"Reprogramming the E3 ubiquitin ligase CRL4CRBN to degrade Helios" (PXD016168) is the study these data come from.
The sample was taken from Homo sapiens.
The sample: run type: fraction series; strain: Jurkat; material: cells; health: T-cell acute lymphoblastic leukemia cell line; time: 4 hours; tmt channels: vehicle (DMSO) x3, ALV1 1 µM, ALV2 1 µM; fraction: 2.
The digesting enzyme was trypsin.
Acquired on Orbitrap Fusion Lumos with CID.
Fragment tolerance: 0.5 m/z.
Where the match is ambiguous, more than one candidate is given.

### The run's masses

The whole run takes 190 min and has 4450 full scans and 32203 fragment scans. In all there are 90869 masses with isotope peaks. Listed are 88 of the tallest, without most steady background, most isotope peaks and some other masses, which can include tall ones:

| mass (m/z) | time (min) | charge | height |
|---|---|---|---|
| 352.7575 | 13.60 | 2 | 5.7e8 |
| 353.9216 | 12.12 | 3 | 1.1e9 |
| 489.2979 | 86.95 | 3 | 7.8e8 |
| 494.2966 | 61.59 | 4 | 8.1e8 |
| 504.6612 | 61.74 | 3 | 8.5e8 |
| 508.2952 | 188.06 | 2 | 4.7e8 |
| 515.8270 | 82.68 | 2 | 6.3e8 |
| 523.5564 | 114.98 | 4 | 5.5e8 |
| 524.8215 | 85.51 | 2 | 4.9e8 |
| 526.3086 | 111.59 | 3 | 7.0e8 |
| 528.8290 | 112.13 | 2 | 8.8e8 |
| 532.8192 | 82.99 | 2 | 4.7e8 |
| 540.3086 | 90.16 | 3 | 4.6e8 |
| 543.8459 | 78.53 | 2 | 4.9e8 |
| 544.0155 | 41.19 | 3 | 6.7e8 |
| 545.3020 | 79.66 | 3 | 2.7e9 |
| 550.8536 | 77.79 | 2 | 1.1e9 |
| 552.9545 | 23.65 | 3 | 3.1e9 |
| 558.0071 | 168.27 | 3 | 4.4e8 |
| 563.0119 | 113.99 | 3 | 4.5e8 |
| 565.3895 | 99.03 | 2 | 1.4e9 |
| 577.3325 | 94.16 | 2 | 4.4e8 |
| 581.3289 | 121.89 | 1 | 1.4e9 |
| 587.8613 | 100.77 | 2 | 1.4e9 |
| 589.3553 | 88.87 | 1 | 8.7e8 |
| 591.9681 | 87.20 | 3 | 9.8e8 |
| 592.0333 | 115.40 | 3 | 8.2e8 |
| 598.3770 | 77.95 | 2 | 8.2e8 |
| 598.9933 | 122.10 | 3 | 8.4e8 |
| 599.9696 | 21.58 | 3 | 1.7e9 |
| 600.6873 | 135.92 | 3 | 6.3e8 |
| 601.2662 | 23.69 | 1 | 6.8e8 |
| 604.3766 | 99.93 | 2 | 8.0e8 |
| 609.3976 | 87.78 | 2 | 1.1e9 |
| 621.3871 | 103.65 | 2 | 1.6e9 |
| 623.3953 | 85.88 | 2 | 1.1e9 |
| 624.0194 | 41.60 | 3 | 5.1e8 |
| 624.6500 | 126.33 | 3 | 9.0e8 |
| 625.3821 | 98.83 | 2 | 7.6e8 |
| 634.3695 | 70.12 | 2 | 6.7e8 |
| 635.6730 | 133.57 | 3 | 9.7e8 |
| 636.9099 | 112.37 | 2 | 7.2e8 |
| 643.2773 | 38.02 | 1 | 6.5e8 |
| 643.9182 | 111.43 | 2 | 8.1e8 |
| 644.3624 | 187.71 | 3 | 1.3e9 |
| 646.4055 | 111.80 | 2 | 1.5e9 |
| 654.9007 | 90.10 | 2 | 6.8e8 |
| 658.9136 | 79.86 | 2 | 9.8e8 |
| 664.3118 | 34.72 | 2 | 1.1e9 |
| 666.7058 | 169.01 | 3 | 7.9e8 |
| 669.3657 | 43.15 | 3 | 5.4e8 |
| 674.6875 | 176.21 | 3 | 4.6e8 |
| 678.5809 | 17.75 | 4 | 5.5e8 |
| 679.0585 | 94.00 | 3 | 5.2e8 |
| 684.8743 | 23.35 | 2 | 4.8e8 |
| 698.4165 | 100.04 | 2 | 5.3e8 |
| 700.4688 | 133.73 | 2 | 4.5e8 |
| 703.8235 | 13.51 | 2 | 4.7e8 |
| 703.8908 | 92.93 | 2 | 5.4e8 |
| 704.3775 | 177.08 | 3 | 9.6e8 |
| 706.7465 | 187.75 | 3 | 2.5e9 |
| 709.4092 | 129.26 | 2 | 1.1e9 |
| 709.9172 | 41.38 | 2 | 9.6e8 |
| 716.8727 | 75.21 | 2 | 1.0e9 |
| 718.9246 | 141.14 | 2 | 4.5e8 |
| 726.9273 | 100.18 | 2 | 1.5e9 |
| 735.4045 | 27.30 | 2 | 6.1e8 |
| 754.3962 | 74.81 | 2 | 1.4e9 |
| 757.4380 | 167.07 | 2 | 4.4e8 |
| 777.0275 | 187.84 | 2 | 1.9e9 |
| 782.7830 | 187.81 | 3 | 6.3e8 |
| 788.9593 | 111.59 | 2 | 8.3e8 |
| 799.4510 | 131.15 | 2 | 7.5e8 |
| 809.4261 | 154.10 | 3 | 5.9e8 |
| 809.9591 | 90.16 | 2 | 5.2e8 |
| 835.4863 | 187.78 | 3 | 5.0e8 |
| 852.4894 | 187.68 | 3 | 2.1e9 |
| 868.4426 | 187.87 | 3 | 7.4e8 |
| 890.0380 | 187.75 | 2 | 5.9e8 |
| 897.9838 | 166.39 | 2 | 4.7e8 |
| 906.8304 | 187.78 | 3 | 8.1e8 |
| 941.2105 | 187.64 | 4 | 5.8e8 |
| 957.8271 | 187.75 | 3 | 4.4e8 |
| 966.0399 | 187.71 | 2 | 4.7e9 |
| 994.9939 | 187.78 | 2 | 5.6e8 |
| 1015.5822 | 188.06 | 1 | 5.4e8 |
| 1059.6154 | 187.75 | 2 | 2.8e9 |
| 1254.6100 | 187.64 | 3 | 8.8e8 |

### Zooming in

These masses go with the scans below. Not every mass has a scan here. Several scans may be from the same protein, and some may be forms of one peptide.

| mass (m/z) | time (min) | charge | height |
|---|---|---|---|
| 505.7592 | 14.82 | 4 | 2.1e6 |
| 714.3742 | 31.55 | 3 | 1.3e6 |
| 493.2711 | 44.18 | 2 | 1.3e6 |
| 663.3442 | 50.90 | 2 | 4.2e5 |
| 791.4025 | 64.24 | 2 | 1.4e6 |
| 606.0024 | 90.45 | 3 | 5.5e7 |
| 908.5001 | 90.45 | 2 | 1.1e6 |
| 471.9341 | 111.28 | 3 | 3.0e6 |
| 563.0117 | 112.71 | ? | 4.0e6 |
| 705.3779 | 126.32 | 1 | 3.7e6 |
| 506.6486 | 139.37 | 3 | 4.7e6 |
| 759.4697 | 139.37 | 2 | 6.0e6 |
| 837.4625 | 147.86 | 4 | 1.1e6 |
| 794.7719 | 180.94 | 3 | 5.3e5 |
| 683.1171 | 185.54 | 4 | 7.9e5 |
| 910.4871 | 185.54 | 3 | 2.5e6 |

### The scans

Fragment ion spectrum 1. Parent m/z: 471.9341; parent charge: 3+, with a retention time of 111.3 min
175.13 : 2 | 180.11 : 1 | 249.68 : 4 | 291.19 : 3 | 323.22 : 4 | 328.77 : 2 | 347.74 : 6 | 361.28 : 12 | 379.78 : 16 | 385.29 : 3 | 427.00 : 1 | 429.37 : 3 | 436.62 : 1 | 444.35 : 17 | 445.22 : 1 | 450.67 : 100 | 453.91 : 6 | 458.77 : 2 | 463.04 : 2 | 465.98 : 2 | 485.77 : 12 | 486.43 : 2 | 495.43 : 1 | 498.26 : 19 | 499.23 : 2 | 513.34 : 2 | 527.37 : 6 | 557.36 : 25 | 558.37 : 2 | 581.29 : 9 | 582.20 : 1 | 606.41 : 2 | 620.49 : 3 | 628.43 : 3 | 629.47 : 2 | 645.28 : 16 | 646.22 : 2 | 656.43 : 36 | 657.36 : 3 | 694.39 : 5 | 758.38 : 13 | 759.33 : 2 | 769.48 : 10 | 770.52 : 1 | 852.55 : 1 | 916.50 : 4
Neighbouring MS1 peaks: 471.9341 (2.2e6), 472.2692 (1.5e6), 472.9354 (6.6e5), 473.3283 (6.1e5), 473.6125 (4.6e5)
Ranking:
1) [TMT6plex]-VDLVLM[Oxidation]HWR	99%
Peak annotations:
y1+	175.13
y3++	249.68
y4++	323.22
y2+	361.28
y5++	379.78
b5++	385.29
y6++	429.37
b2+	444.35
b2+ isotope	445.22
precursor-H2O+++	465.98
y7++	485.77
y3+	498.26
y3+ isotope	499.23
b7++	527.37
b3+	557.36
b3+ isotope	558.37
b8++	620.49
y4+	645.28
y4+ isotope	646.22
b4+	656.43
b4+ isotope	657.36
y5+	758.38
y5+ isotope	759.33
b5+	769.48
b5+ isotope	770.52
b6+	916.50

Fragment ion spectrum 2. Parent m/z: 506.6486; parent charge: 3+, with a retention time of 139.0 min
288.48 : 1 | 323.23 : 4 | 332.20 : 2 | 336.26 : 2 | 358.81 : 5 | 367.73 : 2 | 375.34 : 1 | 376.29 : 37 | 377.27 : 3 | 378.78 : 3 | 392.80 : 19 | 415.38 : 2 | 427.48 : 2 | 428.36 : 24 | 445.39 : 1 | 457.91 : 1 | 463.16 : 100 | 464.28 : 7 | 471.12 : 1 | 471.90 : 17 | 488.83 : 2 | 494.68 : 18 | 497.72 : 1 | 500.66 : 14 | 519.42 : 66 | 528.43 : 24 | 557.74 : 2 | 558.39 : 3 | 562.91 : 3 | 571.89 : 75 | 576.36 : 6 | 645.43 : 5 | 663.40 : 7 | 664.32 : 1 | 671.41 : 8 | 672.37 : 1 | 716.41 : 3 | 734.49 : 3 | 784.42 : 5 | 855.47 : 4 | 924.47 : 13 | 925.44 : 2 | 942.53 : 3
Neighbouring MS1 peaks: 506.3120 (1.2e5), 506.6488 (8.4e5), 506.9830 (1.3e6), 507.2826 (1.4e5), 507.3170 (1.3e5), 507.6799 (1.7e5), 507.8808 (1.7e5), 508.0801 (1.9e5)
Ranking:
1) [TMT6plex]-IAQEIASLSK[TMT6plex]	99%
Peak annotations:
y4++	332.20
y5-H2O++	358.81
y5++	367.73
y1+	376.29
y1+ isotope	377.27
b5++	392.80
b6++	428.36
y2+	463.16
y2+ isotope	464.28
b7++	471.90
precursor-H2O+++	500.66
b8-H2O++	519.42
b8++	528.43
y3-H2O+	558.39
b9-H2O++	562.91
b9++	571.89
y3+	576.36
y4-H2O+	645.43
y4+	663.40
y4+ isotope	664.32
b4+	671.41
b4+ isotope	672.37
y5-H2O+	716.41
y5+	734.49
b5+	784.42
b6+	855.47
b7-H2O+	924.47
b7-H2O+ isotope	925.44
b7+	942.53

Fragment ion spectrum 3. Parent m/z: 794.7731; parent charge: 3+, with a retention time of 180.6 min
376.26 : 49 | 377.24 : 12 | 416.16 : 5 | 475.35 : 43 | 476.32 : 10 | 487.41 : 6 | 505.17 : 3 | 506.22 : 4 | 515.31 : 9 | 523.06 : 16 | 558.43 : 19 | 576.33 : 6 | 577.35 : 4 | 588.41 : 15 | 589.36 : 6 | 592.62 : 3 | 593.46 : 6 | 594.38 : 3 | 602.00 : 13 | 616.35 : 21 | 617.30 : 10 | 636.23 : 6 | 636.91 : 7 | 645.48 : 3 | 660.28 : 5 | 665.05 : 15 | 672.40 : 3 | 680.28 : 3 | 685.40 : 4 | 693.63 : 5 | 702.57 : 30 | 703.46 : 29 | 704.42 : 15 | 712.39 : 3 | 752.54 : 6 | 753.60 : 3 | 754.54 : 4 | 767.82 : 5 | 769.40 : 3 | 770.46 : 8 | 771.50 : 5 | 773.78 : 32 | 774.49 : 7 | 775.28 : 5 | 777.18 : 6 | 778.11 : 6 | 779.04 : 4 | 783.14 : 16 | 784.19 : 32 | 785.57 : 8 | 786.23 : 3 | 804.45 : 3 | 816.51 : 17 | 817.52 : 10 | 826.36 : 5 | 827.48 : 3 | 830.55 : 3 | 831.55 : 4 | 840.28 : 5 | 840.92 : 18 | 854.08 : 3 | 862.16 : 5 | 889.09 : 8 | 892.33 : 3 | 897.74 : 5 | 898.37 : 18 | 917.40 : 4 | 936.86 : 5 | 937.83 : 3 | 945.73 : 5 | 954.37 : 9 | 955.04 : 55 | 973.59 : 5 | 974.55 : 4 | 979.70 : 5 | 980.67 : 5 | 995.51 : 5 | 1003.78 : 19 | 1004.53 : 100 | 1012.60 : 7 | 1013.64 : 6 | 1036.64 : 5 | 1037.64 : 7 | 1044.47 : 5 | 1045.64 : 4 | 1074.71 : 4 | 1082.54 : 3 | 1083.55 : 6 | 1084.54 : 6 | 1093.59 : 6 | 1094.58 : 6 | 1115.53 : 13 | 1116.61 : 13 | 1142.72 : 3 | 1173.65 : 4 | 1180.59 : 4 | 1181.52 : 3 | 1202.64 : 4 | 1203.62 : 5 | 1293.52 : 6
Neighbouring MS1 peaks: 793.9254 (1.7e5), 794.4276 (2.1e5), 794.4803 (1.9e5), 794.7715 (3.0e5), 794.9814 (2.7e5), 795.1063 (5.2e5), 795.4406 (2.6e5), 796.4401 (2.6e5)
Ranking:
1) [TMT6plex]-GDITPLM[Oxidation]AASSGGYLDIVK[TMT6plex]	99%
Peak annotations:
y1+	376.26
y1+ isotope	377.24
y2+	475.35
y2+ isotope	476.32
b3+	515.31
b9++	558.43
y3+	588.41
y3+ isotope	589.36
b10++	602.00
b4+	616.35
b4+ isotope	617.30
b12-H2O++	665.05
b13++	702.57
y4+	703.46
y4+ isotope	704.42
b14++	784.19
y5+	816.51
y5+ isotope	817.52
b15++	840.92
b16++	898.37
b17++	954.37
b7+	973.59
b7+ isotope	974.55
y7+	1036.64
b8+	1044.47
y8+	1093.59
b9+	1115.53
y9+	1180.59
b10+	1202.64

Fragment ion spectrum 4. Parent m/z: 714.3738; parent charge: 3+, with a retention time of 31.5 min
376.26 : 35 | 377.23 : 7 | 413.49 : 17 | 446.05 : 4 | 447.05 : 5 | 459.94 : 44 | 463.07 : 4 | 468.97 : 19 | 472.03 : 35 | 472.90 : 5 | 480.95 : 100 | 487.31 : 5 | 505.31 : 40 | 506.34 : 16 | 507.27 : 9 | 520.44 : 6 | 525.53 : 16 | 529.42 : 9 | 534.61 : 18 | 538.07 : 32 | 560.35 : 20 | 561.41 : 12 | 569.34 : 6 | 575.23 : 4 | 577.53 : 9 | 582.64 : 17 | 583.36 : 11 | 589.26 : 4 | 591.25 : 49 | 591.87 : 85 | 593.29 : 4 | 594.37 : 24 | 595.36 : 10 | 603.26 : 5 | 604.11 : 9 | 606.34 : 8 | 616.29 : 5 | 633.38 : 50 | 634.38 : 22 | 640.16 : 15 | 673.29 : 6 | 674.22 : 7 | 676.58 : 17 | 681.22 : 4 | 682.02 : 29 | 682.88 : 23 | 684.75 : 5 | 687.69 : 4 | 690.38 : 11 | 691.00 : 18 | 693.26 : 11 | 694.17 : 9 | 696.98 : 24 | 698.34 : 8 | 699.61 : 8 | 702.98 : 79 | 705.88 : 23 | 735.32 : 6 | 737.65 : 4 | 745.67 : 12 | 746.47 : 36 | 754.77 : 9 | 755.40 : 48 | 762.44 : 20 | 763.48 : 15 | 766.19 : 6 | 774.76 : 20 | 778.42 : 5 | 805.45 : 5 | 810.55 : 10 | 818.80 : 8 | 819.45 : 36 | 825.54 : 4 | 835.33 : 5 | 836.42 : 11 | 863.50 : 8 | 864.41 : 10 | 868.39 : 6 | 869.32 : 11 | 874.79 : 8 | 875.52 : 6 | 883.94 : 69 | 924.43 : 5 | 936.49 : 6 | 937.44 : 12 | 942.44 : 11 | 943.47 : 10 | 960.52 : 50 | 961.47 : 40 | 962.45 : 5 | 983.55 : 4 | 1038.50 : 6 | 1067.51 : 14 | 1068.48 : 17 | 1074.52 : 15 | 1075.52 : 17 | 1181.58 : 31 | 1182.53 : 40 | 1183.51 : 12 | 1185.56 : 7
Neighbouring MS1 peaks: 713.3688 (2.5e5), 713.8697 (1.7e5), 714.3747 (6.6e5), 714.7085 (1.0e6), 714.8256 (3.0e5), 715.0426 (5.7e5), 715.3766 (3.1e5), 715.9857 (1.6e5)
Ranking:
1) [TMT6plex]-HLNPSGTMNPTEQEK[TMT6plex]	99%
Peak annotations:
y1+	376.26
y1+ isotope	377.23
b7-H2O++	459.94
b7++	468.97
y6++	480.95
y2-H2O+	487.31
y2+	505.31
y2+ isotope	506.34
b8++	534.61
y7++	538.07
b9++	591.25
b3+	594.37
b3+ isotope	595.36
y8++	603.26
y3+	633.38
y3+ isotope	634.38
b10++	640.16
b11++	690.38
y4+	762.44
b5+	778.42
y5+	863.50
b7+	936.49
y6+	960.52
b8+	1067.51
y7+	1074.52
b9+	1181.58

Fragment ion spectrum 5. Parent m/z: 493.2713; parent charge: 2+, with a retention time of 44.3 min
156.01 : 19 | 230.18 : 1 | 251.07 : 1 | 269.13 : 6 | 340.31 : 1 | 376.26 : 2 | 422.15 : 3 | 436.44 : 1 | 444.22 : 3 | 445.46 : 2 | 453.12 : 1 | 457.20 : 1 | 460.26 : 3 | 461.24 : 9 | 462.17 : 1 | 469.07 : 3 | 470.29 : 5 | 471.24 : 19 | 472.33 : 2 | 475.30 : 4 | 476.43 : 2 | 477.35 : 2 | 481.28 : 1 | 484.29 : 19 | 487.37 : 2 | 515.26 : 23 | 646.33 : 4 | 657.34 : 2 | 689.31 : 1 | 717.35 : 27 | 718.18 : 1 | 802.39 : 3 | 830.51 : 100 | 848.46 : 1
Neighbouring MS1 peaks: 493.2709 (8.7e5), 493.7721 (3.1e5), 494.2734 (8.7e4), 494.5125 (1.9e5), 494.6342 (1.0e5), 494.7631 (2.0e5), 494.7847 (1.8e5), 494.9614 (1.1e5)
Ranking:
1) [TMT6plex]-VADMALH	99%
Peak annotations:
y1+	156.01
y2+	269.13
y4+	471.24
y4+ isotope	472.33
precursor-H2O++	484.29
a3+	487.37
b3+	515.26
b4+	646.33
b5+	717.35
b5+ isotope	718.18
a6+	802.39
b6+	830.51

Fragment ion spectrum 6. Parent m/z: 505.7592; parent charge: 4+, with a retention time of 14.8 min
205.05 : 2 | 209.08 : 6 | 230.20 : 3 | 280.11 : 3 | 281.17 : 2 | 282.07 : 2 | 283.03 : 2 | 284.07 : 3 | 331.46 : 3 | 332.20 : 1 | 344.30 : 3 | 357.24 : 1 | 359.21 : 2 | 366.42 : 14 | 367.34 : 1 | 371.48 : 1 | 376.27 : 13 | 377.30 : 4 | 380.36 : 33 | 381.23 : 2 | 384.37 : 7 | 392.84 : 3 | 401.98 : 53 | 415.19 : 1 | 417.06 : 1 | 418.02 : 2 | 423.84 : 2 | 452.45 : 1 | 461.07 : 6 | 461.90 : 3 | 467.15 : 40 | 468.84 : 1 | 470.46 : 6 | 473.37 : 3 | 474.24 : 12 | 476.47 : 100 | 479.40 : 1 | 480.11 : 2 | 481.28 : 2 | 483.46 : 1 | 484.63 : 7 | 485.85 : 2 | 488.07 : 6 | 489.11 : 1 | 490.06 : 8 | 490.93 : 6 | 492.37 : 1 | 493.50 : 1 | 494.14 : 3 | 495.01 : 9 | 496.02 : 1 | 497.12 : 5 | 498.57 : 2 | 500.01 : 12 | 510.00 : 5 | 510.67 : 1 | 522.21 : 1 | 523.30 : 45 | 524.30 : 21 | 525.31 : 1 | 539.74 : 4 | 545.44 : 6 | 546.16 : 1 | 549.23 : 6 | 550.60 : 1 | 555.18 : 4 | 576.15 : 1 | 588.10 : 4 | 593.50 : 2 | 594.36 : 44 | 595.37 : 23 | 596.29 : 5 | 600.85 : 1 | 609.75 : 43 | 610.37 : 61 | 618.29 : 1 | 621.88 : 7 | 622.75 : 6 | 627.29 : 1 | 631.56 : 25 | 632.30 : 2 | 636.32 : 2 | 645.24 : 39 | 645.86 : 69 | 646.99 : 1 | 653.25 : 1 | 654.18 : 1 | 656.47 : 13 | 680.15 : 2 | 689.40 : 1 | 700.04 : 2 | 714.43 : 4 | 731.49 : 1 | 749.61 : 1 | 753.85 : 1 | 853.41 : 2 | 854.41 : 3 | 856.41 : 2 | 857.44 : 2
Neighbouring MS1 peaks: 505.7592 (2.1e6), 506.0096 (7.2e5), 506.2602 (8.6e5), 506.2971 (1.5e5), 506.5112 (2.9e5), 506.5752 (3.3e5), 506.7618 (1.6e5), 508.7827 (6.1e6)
Ranking:
1) [TMT6plex]-EREDSGDAEAHAFK[TMT6plex]	99%
Peak annotations:
y4++	366.42
y1+	376.27
y1+ isotope	377.30
b4++	380.36
y5++	401.98
b11+++	476.47
b12+++	500.01
y2+	523.30
y2+ isotope	524.30
y3+	594.36
y3+ isotope	595.37
b9++	609.75
y10++	631.56
b10++	645.24

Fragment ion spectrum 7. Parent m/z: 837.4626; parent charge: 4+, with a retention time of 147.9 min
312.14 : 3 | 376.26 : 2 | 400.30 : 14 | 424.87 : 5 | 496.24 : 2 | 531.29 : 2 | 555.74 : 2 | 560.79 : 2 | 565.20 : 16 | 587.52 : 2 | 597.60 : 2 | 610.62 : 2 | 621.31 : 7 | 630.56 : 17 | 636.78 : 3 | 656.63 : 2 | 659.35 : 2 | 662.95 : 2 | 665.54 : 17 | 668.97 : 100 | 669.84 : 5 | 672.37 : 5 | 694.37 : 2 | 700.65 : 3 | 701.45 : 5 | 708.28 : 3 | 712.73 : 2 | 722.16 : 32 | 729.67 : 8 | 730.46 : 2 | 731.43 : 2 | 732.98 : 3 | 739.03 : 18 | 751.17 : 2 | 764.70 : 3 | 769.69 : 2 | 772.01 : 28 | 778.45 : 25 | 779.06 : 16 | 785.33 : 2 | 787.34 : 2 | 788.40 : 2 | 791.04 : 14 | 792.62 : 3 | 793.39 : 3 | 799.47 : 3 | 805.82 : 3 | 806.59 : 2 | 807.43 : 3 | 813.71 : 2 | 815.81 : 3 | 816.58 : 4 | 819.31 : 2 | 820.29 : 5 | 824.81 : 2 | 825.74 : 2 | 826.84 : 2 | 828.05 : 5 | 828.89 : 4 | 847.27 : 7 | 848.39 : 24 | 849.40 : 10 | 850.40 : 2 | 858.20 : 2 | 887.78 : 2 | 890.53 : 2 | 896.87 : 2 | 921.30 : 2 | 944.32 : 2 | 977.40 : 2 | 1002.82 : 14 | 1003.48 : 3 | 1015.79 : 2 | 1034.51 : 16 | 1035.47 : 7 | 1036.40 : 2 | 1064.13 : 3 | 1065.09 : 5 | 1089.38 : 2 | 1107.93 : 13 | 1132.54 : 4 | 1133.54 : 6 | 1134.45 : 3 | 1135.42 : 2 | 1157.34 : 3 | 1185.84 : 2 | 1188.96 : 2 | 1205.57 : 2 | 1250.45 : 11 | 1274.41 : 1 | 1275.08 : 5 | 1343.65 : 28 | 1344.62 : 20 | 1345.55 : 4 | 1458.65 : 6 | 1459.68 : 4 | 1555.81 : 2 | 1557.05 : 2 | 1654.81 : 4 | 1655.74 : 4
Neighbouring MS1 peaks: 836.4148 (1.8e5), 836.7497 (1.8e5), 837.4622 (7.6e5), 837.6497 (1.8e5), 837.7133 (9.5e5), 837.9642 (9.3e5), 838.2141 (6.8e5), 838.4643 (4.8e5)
Ranking:
1) [TMT6plex]-K[TMT6plex]PDGTTTLGLLHPVDPIVGEPGYC[Carbamidomethyl]PVR	99%
Peak annotations:
b3++	400.30
y4+	531.29
b1+	587.52
b14+++	630.56
b9++	665.54
b15+++	668.97
y12++	672.37
y5+	694.37
b10++	722.16
b17+++	739.03
b18+++	772.01
b11++	778.45
b19+++	791.04
b3+	799.47
y15++	828.05
y7+	848.39
y7+ isotope	849.40
y8+	977.40
b15++	1002.82
y9+	1034.51
y9+ isotope	1035.47
b17++	1107.93
y10+	1133.54
y10+ isotope	1134.45
b18++	1157.34
b19++	1185.84
b20++	1250.45
y12+	1343.65
y12+ isotope	1344.62
y13+	1458.65
y13+ isotope	1459.68
y15+	1654.81
y15+ isotope	1655.74

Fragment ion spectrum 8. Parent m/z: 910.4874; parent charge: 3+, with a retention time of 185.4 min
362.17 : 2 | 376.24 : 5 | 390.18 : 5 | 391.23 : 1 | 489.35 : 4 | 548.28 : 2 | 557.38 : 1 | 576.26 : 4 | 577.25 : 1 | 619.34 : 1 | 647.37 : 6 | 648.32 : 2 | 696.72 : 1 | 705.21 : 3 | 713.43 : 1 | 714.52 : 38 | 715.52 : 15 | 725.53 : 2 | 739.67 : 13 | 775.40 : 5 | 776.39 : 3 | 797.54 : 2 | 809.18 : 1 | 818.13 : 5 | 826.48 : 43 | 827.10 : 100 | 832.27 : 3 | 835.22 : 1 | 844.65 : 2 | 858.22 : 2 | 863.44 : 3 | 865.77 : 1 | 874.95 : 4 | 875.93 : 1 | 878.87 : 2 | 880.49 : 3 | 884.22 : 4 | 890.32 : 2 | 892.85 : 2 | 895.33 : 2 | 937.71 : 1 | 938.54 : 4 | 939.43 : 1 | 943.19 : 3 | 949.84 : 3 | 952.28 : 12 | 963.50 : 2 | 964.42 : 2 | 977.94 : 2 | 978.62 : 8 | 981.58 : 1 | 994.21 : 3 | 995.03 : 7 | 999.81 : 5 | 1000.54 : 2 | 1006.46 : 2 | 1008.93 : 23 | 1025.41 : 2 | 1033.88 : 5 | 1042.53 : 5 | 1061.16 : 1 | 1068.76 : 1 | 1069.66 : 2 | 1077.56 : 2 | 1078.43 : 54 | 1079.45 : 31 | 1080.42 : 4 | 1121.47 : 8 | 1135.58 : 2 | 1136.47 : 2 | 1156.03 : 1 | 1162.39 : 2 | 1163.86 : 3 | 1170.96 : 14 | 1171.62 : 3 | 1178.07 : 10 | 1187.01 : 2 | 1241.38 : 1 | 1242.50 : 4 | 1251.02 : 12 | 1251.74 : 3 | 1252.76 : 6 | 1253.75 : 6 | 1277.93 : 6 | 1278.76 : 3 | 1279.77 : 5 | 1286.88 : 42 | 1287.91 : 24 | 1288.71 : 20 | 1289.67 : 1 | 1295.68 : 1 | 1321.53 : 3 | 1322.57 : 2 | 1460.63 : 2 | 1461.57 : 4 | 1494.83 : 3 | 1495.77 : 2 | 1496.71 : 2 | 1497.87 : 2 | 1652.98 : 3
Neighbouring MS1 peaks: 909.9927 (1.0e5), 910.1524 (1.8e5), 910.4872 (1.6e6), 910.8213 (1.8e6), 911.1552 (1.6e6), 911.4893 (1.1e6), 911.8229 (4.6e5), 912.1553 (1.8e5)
Ranking:
1) [TMT6plex]-C[Carbamidomethyl]WAQGMDGWRPLQSIPQLK[TMT6plex]	98%
Peak annotations:
a1+	362.17
y1+	376.24
b1+	390.18
b1+ isotope	391.23
y2+	489.35
a2+	548.28
b2+	576.26
b2+ isotope	577.25
b3+	647.37
b3+ isotope	648.32
y10++	705.21
y4+	714.52
y4+ isotope	715.52
b10++	739.67
b4+	775.40
b4+ isotope	776.39
y12++	826.48
b5+	832.27
y13++	884.22
y14++	949.84
b14++	952.28
b6+	963.50
b6+ isotope	964.42
b15++	1008.93
y7+	1042.53
y17++	1077.56
b7+	1078.43
b7+ isotope	1079.45
y18++	1170.96
b18++	1178.07
y9+	1252.76
b9+	1321.53
b9+ isotope	1322.57
b10-NH3+	1460.63

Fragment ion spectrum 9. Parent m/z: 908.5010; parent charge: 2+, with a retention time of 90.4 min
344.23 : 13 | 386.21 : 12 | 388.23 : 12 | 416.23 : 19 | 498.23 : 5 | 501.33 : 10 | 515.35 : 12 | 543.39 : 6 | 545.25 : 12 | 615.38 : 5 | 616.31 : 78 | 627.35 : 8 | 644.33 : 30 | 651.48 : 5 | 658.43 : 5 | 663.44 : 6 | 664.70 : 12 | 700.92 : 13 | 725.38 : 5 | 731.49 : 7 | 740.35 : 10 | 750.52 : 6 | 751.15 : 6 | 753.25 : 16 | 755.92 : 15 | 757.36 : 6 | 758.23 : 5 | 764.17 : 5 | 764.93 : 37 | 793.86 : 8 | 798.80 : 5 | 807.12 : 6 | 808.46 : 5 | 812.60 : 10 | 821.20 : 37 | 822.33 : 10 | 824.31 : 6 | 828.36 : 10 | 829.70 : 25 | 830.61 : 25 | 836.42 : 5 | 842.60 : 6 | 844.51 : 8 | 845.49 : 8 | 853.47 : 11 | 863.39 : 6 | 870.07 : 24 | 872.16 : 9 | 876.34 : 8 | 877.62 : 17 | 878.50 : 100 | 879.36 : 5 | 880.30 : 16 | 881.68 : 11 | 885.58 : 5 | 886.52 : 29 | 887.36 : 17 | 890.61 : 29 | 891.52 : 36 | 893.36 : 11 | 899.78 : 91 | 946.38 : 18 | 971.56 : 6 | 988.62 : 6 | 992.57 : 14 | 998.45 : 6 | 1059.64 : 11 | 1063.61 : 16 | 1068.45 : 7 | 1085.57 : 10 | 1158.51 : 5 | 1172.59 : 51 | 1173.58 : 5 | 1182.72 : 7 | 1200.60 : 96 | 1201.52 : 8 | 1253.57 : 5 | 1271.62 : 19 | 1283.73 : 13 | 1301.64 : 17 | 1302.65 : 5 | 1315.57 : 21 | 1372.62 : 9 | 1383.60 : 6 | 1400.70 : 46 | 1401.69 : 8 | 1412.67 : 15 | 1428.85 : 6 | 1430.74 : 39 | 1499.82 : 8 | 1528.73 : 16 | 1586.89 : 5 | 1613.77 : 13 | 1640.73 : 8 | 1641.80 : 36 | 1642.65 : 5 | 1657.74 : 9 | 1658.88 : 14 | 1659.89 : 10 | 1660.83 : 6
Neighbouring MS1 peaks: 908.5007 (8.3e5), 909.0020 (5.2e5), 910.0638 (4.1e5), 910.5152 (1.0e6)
Ranking:
1) [TMT6plex]-SAIDHAGNYIGISLR	99%
Peak annotations:
b2+	388.23
b8++	498.23
b3+	501.33
y5+	545.25
b4+	616.31
y6+	658.43
a5+	725.38
y14++	750.52
b5+	753.25
b13++	764.93
b6+	824.31
b7-H2O+	863.39
precursor-H2O++	899.78
y9+	992.57
y10+	1063.61
b9+	1158.51
y11+	1200.60
y11+ isotope	1201.52
b10-H2O+	1253.57
b10+	1271.62
y12+	1315.57
y14+	1499.82
b13+	1528.73
a14+	1613.77
b14+	1641.80
b14+ isotope	1642.65

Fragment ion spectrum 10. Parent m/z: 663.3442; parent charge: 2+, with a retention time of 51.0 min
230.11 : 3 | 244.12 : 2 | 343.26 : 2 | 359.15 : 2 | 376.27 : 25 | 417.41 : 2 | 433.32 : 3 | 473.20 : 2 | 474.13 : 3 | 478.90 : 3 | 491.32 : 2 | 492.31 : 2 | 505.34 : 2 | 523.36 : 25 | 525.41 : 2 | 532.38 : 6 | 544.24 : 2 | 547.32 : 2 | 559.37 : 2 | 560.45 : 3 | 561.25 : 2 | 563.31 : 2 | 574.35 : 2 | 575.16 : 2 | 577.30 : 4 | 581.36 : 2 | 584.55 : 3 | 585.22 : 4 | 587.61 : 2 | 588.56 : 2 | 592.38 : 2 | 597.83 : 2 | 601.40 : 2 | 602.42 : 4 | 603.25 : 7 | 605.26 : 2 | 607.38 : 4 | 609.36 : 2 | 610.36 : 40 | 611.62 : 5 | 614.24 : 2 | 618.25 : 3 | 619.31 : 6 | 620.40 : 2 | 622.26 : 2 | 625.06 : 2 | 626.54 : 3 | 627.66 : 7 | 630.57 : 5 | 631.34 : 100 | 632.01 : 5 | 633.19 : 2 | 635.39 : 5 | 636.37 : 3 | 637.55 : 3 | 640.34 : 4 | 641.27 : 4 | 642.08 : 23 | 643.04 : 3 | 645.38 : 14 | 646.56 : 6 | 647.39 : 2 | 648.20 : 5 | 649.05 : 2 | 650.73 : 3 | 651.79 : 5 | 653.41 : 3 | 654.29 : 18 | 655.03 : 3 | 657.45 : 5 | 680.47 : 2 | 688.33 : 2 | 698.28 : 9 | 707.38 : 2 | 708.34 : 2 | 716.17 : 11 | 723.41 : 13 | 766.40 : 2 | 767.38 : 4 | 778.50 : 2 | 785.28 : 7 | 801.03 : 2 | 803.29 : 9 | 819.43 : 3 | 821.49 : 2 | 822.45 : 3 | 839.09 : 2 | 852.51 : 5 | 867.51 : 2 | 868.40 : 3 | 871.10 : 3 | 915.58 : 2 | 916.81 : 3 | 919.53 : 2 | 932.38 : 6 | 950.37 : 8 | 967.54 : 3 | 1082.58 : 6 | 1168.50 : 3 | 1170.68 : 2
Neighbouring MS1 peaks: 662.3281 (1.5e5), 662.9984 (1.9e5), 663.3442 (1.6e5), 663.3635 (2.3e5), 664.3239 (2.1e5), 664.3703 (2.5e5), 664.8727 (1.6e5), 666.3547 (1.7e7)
Ranking:
1) ATADDELSFK[TMT6plex]	99%
Peak annotations:
b3+	244.12
b4+	359.15
y1+	376.27
b5+	474.13
y2-H2O+	505.34
y2+	523.36
b6-H2O+	585.22
y3-H2O+	592.38
b6+	603.25
y3+	610.36
precursor-H2O++	654.29
b7-H2O+	698.28
b7+	716.17
y4+	723.41
b8-H2O+	785.28
b8+	803.29
y5+	852.51
b9-H2O+	932.38
b9+	950.37
y6+	967.54
y7+	1082.58

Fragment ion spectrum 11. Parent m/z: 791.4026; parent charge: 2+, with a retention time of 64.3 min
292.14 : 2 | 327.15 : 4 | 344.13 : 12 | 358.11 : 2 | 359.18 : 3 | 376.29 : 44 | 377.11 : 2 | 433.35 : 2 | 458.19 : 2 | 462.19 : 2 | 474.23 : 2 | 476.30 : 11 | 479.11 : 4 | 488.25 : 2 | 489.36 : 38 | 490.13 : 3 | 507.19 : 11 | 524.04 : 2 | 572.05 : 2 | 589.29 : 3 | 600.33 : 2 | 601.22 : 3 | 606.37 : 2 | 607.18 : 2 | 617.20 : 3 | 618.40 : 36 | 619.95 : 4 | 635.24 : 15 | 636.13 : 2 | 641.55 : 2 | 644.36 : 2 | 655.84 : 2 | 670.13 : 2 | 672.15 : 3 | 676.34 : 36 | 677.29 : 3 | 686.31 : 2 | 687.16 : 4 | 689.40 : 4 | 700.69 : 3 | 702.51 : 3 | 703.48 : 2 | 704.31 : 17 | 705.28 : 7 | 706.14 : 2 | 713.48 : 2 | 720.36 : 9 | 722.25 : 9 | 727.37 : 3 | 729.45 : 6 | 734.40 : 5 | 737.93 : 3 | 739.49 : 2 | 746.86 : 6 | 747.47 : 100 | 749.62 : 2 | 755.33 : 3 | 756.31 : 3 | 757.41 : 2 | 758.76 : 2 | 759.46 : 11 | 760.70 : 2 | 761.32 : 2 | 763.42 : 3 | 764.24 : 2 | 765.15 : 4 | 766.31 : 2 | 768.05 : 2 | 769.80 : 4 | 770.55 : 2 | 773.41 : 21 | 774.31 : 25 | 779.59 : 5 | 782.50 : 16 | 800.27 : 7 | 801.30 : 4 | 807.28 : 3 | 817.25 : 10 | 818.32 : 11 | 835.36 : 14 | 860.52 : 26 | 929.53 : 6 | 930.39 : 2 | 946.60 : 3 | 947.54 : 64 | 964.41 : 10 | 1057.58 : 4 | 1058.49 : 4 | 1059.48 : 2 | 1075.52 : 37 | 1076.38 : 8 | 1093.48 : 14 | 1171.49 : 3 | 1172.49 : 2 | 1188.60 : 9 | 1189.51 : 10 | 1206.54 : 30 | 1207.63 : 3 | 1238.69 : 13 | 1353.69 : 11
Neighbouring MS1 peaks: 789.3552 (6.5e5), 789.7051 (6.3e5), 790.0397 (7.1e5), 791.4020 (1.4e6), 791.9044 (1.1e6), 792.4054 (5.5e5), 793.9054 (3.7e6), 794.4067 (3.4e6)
Ranking:
1) NNDYQSIEELK[TMT6plex]	99%
Peak annotations:
b3-NH3+	327.15
b3+	344.13
y1-NH3+	359.18
y1+	376.29
y1+ isotope	377.11
a4+	479.11
y2+	489.36
b4+	507.19
y3-H2O+	600.33
b5-H2O+	617.20
y3+	618.40
y8++	619.95
b5+	635.24
b5+ isotope	636.13
b6-H2O+	704.31
b6+	722.25
y4-H2O+	729.45
y10++	734.40
y4+	747.47
precursor-H2O++	782.50
b7-H2O+	817.25
b7-NH3+	818.32
b7+	835.36
y5+	860.52
y6-H2O+	929.53
y6-H2O+ isotope	930.39
y6+	947.54
b8+	964.41
y7-H2O+	1057.58
y7+	1075.52
b9+	1093.48
b10-H2O+	1188.60
b10-NH3+	1189.51
b10+	1206.54
b10+ isotope	1207.63
y8+	1238.69
y9+	1353.69

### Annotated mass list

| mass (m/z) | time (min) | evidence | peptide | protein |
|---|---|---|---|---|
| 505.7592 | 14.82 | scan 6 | [TMT6plex]-EREDSGDAEAHAFK[TMT6plex] | BRD7 |
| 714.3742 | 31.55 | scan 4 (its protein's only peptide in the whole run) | [TMT6plex]-HLNPSGTMNPTEQEK[TMT6plex] | NIN (rests on one peptide) |
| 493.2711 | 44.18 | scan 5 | [TMT6plex]-VADMALH | CCT8 |
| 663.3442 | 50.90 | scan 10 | ATADDELSFK[TMT6plex] | GRB2 |
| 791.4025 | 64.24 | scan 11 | NNDYQSIEELK[TMT6plex] | BRD7 |
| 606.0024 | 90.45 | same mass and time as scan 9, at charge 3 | [TMT6plex]-SAIDHAGNYIGISLR | DNAJC13 |
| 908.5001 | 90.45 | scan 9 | [TMT6plex]-SAIDHAGNYIGISLR | DNAJC13 |
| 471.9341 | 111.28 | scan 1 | [TMT6plex]-VDLVLM[Oxidation]HWR | DNAJC13 |
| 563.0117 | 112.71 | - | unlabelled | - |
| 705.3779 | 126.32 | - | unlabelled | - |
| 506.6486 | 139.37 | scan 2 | [TMT6plex]-IAQEIASLSK[TMT6plex] | RALBP1 |
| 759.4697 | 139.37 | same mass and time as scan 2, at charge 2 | [TMT6plex]-IAQEIASLSK[TMT6plex] | RALBP1 |
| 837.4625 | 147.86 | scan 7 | [TMT6plex]-K[TMT6plex]PDGTTTLGLLHPVDPIVGEPGYC[Carbamidomethyl]PVR | BRD7 |
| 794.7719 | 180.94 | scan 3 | [TMT6plex]-GDITPLM[Oxidation]AASSGGYLDIVK[TMT6plex] | ANKHD1 |
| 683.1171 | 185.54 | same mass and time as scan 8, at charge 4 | [TMT6plex]-C[Carbamidomethyl]WAQGMDGWRPLQSIPQLK[TMT6plex] | DNAJC13 |
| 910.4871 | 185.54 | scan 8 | [TMT6plex]-C[Carbamidomethyl]WAQGMDGWRPLQSIPQLK[TMT6plex] | DNAJC13 |

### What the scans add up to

- Scans 1, 8 and 9: 3 peptides of DnaJ homolog subfamily C member 13 (DNAJC13, O75165). These scans cover residues 193-207, 719-727 and 1009-1027 of its 2243 residues.
- Scans 6, 7 and 11: 3 peptides of Bromodomain-containing protein 7 (BRD7, Q9NPI1). These scans cover residues 187-197, 275-288 and 344-370 of its 651 residues.